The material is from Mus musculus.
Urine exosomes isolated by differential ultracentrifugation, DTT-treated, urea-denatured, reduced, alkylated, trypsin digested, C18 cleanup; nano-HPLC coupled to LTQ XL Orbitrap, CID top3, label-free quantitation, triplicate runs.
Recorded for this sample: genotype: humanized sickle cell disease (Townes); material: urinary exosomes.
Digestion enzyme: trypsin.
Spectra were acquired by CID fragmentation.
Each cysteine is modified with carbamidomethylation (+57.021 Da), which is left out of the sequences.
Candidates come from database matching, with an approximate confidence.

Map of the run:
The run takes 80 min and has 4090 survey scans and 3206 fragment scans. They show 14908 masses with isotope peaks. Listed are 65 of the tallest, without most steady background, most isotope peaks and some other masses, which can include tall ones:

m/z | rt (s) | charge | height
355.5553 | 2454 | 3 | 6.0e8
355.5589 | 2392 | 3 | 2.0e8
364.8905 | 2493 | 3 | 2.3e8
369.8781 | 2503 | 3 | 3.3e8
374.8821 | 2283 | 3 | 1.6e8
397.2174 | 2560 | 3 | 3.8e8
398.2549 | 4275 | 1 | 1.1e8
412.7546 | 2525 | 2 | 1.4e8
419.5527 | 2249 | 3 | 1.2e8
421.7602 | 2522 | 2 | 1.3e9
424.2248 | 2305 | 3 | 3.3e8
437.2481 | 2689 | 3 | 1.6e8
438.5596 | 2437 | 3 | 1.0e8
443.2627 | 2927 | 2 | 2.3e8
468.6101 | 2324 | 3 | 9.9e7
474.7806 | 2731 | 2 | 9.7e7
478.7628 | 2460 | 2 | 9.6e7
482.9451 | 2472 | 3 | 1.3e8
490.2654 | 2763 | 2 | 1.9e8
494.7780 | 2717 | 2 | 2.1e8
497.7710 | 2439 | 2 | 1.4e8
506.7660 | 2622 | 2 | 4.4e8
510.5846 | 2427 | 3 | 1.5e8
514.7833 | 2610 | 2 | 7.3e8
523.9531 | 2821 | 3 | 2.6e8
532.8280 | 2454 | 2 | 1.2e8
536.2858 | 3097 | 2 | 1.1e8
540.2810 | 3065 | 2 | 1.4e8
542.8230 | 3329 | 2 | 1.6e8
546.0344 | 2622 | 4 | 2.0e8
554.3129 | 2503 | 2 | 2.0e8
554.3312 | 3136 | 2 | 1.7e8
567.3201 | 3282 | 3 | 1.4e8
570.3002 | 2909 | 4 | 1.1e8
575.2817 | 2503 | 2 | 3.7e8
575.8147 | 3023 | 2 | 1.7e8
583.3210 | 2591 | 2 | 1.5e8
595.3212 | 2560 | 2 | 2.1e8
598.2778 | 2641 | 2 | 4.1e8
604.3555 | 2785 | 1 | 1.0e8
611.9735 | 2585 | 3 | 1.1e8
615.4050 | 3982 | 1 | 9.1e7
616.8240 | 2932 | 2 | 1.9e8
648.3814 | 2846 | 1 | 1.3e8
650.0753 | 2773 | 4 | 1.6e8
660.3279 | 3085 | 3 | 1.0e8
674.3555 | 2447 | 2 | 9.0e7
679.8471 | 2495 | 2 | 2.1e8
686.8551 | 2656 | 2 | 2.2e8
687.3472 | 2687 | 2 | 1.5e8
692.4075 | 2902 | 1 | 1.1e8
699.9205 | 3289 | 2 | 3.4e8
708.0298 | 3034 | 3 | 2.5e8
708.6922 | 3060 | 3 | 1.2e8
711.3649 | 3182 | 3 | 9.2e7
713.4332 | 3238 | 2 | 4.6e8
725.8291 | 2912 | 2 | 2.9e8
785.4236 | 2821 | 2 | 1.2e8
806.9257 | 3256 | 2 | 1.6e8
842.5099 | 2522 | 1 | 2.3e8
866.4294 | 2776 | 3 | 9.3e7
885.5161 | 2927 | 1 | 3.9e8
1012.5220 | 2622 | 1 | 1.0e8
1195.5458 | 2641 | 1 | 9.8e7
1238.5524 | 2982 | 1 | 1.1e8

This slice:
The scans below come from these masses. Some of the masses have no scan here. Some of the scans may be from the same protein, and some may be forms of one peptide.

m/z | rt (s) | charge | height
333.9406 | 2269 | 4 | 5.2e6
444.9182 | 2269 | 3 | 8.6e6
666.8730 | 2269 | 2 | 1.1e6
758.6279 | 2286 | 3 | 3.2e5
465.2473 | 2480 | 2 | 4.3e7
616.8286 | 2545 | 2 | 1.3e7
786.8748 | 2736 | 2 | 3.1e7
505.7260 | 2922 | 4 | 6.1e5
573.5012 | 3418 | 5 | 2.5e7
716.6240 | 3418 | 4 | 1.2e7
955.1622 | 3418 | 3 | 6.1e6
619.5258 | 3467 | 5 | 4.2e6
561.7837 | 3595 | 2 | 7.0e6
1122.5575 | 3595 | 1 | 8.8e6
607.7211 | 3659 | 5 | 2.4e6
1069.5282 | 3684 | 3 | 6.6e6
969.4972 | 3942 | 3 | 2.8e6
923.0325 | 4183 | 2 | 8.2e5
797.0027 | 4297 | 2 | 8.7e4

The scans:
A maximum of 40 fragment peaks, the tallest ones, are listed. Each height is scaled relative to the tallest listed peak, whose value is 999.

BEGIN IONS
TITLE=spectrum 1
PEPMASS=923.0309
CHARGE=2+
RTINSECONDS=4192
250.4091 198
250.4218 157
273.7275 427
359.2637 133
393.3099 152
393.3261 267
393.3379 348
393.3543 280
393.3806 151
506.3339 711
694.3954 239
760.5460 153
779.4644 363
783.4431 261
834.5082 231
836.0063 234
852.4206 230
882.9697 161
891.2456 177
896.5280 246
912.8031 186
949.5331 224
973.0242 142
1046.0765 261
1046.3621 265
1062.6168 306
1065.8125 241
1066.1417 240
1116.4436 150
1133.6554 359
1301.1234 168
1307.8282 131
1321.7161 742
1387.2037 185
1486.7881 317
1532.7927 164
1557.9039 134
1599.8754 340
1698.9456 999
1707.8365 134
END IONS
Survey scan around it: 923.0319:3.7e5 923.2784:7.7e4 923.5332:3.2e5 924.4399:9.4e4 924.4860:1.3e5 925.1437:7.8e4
Peptide matches: {"[Carbamyl]-MIPITLALDNTLFLVK": "85%"}
Explained peaks: 359.2637 y3 | 506.3339 y4 | 694.3954 b6-H2O | 779.4644 y14++ | 783.4431 b7 | 834.5082 y7 | 836.0063 y15++ | 896.5280 b8 | 949.5331 y8 | 1062.6168 y9 | 1133.6554 y10 | 1321.7161 b12-H2O | 1486.7881 b13 | 1557.9039 y14 | 1599.8754 b14 | 1698.9456 b15

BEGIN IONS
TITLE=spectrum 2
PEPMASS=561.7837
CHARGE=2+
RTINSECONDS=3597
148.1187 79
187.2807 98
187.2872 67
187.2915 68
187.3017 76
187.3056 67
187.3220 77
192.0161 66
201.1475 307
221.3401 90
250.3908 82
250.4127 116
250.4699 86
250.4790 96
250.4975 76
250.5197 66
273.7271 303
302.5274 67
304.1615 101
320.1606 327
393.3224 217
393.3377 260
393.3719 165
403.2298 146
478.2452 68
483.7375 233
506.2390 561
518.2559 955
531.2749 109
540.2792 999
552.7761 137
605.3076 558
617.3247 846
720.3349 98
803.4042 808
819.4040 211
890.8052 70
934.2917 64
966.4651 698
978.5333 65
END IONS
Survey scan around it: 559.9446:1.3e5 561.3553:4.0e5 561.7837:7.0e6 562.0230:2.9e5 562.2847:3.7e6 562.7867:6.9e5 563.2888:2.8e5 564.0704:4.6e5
Peptide matches: {"[Carbamyl]-LYWVDVER": "90%"}
Explained peaks: 304.1615 y2 | 320.1606 b2 | 403.2298 y3 | 478.2452 a3 | 483.7375 y7++ | 506.2390 b3 | 518.2559 y4 | 552.7761 prec-H2O++ | 605.3076 b4 | 617.3247 y5 | 720.3349 b5 | 803.4042 y6 | 819.4040 b6 | 966.4651 y7

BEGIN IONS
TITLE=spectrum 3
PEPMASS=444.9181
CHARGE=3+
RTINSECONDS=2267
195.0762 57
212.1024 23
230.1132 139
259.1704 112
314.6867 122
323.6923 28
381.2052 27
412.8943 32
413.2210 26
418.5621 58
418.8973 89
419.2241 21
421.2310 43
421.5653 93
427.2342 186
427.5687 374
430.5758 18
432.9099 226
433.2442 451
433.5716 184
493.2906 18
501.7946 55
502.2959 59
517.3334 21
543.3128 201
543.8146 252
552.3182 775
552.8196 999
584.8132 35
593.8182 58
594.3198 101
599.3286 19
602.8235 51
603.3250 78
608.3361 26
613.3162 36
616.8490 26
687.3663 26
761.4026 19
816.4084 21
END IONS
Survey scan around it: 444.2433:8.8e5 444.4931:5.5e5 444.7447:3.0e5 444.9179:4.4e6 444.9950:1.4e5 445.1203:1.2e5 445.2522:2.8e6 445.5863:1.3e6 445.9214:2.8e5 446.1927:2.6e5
Peptide matches: {"TQTLKDELKEK": "99%"}
Explained peaks: 212.1024 b2-H2O | 230.1132 b2 | 259.1704 y4++ | 314.6867 y5-H2O++ | 323.6923 y5++ | 381.2052 y6++ | 501.7946 y8++ | 502.2959 y8++ isotope | 517.3334 y4 | 543.3128 y9-H2O++ | 543.8146 y9-H2O++ isotope | 552.3182 y9++ | 552.8196 y9++ isotope | 584.8132 b10-H2O++ | 593.8182 b10++ | 687.3663 b6 | 761.4026 y6 | 816.4084 b7

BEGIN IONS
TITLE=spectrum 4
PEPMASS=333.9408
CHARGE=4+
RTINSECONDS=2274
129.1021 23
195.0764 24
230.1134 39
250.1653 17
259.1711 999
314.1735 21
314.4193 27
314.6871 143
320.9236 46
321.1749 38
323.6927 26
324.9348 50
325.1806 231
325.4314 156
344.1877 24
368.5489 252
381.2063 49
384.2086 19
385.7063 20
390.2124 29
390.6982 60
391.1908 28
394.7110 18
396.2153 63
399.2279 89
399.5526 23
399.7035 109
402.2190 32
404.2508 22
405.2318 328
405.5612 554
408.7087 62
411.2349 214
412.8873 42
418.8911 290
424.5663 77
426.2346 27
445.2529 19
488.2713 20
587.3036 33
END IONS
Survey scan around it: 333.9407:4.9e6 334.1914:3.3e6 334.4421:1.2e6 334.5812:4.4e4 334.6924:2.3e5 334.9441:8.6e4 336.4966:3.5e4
Same neutral mass as scan 3, in a different charge state and at about the same time. The peaks in common include that scan's b2, y4++, y5++ and y6++.
Peptide matches: {"TQTLKDELKEK": "99%"}
Explained peaks: 129.1021 y1-H2O | 230.1134 b2 | 250.1653 y4-H2O++ | 259.1711 y4++ | 314.6871 y5-H2O++ | 323.6927 y5++ | 344.1877 b6++ | 368.5489 y9+++ | 381.2063 y6++ | 396.2153 b10+++ | 399.7035 b7-H2O++ | 404.2508 y3 | 408.7087 b7++ | 411.2349 y10+++ | 426.2346 b4-H2O | 445.2529 y7++

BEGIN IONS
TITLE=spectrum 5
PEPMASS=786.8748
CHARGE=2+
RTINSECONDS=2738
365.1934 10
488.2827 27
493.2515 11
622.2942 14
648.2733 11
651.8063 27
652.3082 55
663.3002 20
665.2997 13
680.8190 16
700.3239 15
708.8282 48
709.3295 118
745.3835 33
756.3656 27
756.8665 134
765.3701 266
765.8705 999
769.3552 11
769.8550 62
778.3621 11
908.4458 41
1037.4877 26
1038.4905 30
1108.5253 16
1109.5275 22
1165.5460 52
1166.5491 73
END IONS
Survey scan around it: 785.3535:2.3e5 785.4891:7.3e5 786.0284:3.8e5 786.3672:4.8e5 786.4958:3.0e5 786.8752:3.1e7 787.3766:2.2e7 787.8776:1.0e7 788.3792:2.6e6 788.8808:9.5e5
Peptide matches: {"[Carbamyl]-IGGHGAEYGAEALER": "40%"}
Explained peaks: 488.2827 y4 | 651.8063 y12++ | 665.2997 b7 | 708.8282 y14++ | 745.3835 y7 | 778.3621 prec-NH3++ | 908.4458 y8 | 1037.4877 y9 | 1038.4905 y9 isotope | 1108.5253 y10 | 1109.5275 y10 isotope | 1165.5460 y11 | 1166.5491 y11 isotope

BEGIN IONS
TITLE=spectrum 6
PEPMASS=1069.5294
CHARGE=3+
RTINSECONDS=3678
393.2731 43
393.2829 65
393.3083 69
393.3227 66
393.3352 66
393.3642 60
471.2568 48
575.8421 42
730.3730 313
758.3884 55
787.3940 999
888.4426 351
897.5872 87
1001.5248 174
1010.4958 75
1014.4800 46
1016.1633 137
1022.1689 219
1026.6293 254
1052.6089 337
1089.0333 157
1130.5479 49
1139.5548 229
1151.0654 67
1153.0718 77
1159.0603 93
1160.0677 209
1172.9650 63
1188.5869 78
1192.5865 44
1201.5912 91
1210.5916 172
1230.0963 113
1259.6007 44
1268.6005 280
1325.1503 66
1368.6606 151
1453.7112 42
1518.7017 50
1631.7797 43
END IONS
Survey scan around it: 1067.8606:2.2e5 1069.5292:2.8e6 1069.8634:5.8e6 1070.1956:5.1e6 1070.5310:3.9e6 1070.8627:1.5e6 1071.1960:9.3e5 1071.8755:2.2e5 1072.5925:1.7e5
Peptide matches: {"[Carbamyl]-VGTGLSLCAQGCSAILDTGTSLITGPSEEIR": "30%"}
Explained peaks: 471.2568 b5 | 730.3730 y6 | 787.3940 y7 | 888.4426 y8 | 1001.5248 y9 | 1022.1689 y30+++ | 1089.0333 y21++ | 1153.0718 y22++ | 1188.5869 y23++ | 1259.6007 y24-H2O++ | 1268.6005 y24++ | 1325.1503 y25++ | 1368.6606 y26++ | 1453.7112 y28++ | 1518.7017 b15 | 1631.7797 b16

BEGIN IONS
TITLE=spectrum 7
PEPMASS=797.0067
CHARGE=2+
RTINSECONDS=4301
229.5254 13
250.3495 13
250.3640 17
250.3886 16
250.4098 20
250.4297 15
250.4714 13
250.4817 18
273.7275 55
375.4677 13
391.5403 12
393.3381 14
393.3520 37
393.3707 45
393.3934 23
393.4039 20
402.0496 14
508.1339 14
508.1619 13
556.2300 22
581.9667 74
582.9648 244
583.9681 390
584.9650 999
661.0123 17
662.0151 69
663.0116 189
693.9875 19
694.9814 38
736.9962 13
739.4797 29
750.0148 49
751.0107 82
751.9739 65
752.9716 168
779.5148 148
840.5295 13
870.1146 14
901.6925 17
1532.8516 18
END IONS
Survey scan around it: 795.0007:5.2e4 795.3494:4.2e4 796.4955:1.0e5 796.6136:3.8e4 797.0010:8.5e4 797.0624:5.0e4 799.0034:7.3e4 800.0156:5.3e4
Peptide matches: unidentified

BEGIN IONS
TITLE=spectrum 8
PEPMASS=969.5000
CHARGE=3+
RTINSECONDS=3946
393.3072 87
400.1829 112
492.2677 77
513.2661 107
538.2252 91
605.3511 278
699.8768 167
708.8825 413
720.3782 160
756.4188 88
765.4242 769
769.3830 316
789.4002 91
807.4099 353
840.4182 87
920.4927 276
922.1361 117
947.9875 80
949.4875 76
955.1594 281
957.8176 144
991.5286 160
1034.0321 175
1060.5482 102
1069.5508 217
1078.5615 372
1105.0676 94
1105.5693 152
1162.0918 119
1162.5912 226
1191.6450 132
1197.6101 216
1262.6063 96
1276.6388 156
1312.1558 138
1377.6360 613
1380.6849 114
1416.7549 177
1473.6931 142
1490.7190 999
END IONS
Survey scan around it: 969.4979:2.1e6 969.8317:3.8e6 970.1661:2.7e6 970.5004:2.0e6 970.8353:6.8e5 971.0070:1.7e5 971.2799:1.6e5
Peptide matches: unknown

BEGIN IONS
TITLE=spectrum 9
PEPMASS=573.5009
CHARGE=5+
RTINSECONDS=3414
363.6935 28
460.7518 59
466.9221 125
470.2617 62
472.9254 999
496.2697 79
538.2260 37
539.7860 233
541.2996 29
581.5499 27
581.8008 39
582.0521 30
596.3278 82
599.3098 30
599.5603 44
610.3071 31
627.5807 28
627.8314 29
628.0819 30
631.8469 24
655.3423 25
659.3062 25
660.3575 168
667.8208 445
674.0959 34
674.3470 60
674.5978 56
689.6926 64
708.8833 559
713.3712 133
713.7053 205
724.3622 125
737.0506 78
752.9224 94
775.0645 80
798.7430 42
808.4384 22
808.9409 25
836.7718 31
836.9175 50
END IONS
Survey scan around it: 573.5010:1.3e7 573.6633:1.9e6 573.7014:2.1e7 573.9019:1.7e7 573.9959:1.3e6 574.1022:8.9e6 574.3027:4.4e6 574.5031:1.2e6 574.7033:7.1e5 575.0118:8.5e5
Peptide matches: {"VADALANAAGHLDDLPGALSALSDLHAHK": "99%"}
Explained peaks: 460.7518 y8++ | 470.2617 b5 | 472.9254 y14+++ | 496.2697 y9++ | 539.7860 y10++ | 541.2996 b6 | 596.3278 y11++ | 610.3071 b13++ | 631.8469 y12++ | 655.3423 b7 | 659.3062 b14-NH3++ | 660.3575 y13++ | 667.8208 b14++ | 689.6926 y20+++ | 708.8833 y14++ | 713.3712 y21+++ | 713.7053 y21+++ isotope | 724.3622 b15++ | 737.0506 y22+++ | 775.0645 y23+++ | 798.7430 y24+++ | 836.9175 b18++

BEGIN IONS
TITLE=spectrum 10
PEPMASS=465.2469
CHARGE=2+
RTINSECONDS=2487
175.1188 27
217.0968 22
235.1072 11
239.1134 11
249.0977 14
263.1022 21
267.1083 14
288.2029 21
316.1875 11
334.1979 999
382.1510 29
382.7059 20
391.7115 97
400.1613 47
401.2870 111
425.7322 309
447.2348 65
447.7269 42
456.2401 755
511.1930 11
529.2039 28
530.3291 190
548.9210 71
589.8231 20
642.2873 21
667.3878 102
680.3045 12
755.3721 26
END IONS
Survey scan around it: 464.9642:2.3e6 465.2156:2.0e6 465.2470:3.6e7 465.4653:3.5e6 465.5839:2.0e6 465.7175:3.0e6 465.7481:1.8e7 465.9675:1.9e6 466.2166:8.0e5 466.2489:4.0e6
Peptide matches: {"FDHELIR": "40%", "FDHLEIR": "30%"}
Two adjacent residues could be the other way round.
Explained peaks, taking the likeliest candidate: 175.1188 y1 | 235.1072 a2 | 239.1134 int. HE-CO | 249.0977 int. HE-H2O | 263.1022 b2 | 267.1083 int. HE | 288.2029 y2 | 334.1979 y5++ | 382.1510 b3-H2O | 382.7059 y6-H2O++ | 391.7115 y6++ | 400.1613 b3 | 401.2870 y3 | 456.2401 prec-H2O++ | 511.1930 b4-H2O | 529.2039 b4 | 530.3291 y4 | 642.2873 b5 | 667.3878 y5 | 755.3721 b6

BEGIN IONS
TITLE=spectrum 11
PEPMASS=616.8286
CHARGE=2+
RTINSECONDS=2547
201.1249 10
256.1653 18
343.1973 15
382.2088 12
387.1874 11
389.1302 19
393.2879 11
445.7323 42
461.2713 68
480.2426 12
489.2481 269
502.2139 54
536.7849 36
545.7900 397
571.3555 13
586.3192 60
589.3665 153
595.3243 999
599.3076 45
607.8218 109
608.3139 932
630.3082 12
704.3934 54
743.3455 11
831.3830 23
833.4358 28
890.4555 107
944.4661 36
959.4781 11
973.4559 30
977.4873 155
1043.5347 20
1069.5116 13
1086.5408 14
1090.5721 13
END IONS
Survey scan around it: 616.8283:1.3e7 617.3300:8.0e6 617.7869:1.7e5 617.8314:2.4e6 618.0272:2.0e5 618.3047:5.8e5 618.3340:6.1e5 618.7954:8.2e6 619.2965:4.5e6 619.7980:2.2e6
Peptide matches: {"[Carbamyl]-VLSGEDKSNIK": "90%"}
Explained peaks: 201.1249 int. LS | 256.1653 b2 | 343.1973 b3 | 382.2088 b4-H2O | 387.1874 int. LSGE | 389.1302 int. SGED | 445.7323 y8++ | 461.2713 y4 | 480.2426 y9-H2O++ | 489.2481 y9++ | 536.7849 y10-H2O++ | 545.7900 y10++ | 571.3555 y5-H2O | 589.3665 y5 | 607.8218 prec-H2O++ | 608.3139 prec-NH3++ | 704.3934 y6 | 833.4358 y7 | 890.4555 y8 | 959.4781 y9-H2O | 973.4559 b9 | 977.4873 y9 | 1069.5116 b10-NH3 | 1086.5408 b10 | 1090.5721 y10

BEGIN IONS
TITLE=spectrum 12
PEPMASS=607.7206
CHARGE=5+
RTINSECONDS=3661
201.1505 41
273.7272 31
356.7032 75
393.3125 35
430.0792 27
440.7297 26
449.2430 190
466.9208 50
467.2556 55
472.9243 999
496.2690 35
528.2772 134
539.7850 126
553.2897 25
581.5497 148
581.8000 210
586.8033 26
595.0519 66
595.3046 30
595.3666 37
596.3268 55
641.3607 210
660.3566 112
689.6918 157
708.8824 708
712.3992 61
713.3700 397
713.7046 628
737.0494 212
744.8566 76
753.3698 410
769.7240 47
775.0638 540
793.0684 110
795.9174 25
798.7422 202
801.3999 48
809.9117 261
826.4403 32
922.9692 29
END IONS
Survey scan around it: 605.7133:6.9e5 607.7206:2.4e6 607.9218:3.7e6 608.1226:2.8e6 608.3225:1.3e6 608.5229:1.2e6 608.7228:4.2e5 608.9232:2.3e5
Peptide matches: {"[Carbamyl]-KVADALANAAGHLDDLPGALSALSDLHAHK": "30%"}
Explained peaks: 356.7032 b7++ | 440.7297 b9-NH3++ | 449.2430 b9++ | 472.9243 y14+++ | 496.2690 y9++ | 528.2772 b5 | 539.7850 y10++ | 581.8000 b12++ | 596.3268 y11++ | 641.3607 b6 | 660.3566 y13++ | 689.6918 y20+++ | 708.8824 y14++ | 712.3992 b7 | 713.3700 y21+++ | 713.7046 y21+++ isotope | 737.0494 y22+++ | 744.8566 b15-NH3++ | 753.3698 b15++ | 775.0638 y23+++ | 798.7422 y24+++ | 801.3999 b16-NH3++ | 809.9117 b16++ | 826.4403 b8

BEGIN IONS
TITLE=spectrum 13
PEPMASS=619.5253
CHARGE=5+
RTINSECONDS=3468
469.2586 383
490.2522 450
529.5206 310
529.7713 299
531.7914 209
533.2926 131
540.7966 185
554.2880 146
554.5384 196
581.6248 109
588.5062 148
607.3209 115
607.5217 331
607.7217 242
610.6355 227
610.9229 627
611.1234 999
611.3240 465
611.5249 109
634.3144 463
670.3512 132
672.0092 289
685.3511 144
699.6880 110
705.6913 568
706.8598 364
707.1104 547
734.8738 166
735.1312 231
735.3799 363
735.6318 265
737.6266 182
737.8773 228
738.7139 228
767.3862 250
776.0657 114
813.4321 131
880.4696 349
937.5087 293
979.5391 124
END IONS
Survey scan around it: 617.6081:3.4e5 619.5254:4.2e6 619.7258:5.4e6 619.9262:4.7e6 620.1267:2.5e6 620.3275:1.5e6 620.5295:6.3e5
Peptide matches: unassigned

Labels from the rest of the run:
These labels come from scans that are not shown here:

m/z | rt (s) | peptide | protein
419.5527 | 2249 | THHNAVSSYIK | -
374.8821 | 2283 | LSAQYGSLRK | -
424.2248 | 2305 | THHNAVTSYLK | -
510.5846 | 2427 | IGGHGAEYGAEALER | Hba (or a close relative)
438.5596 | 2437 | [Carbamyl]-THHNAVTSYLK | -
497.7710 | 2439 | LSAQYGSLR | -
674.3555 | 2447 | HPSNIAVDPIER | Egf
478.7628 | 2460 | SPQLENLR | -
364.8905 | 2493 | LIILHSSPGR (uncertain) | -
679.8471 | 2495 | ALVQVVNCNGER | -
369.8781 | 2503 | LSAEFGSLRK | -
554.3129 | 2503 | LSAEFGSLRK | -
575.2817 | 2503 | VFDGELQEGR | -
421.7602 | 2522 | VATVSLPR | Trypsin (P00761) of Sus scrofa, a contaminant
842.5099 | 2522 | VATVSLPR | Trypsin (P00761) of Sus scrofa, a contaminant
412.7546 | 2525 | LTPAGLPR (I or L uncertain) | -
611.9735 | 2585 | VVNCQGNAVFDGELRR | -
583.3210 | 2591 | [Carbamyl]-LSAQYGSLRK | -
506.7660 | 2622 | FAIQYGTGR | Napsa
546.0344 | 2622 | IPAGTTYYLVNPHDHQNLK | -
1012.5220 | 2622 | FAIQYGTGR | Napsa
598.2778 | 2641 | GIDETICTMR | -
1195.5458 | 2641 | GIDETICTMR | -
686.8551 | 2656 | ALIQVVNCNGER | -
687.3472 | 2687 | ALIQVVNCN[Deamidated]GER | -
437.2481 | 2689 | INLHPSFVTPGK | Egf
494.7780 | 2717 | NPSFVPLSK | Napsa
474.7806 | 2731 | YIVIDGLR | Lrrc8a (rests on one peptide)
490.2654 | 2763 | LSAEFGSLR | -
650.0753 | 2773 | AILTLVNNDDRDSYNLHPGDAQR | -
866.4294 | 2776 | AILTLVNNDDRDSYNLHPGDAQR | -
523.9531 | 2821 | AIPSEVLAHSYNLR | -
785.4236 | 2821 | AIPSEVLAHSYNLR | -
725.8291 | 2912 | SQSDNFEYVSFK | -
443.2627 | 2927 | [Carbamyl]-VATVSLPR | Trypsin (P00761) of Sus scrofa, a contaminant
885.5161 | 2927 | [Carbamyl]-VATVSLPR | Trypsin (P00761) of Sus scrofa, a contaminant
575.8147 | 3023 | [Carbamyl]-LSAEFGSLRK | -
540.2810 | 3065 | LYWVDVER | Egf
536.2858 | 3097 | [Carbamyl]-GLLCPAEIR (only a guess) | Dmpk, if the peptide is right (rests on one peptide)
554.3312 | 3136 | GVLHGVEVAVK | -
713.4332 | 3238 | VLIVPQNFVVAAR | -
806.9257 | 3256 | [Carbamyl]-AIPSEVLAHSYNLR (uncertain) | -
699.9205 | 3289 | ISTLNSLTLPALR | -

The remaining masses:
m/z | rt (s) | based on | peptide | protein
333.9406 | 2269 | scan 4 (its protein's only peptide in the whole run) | TQTLKDELKEK | Ptgds (rests on one peptide)
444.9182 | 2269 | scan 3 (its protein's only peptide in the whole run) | TQTLKDELKEK | Ptgds (rests on one peptide)
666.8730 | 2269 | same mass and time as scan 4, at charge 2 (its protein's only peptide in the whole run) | TQTLKDELKEK | Ptgds (rests on one peptide)
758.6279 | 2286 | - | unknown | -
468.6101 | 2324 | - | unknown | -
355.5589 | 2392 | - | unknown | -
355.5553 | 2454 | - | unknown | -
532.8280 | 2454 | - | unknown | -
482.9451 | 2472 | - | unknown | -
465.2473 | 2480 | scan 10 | FDHELIR (only a guess) | -
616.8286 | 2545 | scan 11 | [Carbamyl]-VLSGEDKSNIK | Hba (or a close relative)
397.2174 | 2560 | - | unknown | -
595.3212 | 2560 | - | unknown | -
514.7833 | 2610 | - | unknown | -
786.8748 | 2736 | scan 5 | [Carbamyl]-IGGHGAEYGAEALER (only a guess) | Hba (or a close relative), if the peptide is right
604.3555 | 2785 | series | likely an ethoxylated polymer, one of a series with steps of C2H4O | -
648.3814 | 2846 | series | likely an ethoxylated polymer, one of a series with steps of C2H4O | -
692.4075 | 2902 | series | likely an ethoxylated polymer, one of a series with steps of C2H4O | -
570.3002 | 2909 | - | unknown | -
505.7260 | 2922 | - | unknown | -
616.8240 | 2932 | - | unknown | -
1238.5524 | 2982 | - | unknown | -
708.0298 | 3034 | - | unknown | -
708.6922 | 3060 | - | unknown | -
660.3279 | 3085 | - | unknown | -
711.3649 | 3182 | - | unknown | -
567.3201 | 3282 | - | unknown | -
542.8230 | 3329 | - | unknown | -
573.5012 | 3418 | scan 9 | VADALANAAGHLDDLPGALSALSDLHAHK | a variant or close relative of Hba
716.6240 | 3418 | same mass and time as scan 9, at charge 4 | VADALANAAGHLDDLPGALSALSDLHAHK | a variant or close relative of Hba
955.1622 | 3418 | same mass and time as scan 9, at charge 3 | VADALANAAGHLDDLPGALSALSDLHAHK | a variant or close relative of Hba
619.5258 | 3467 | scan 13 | unknown | -
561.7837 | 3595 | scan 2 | [Carbamyl]-LYWVDVER | Egf
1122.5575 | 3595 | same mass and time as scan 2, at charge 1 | [Carbamyl]-LYWVDVER | Egf
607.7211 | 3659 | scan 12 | [Carbamyl]-KVADALANAAGHLDDLPGALSALSDLHAHK (only a guess) | a variant or close relative of Hba, if the peptide is right
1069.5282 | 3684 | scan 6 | [Carbamyl]-VGTGLSLCAQGCSAILDTGTSLITGPSEEIR (only a guess) | Napsa, if the peptide is right
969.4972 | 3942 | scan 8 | unknown | -
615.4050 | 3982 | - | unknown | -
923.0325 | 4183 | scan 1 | [Carbamyl]-MIPITLALDNTLFLVK | Anpep
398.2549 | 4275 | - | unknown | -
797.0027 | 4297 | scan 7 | unknown | -

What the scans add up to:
- Scans 9 and 11: 2 peptides of Hemoglobin subunit alpha (Hba, P01942) or of its close relatives. Scans 5 and 12 may belong here too.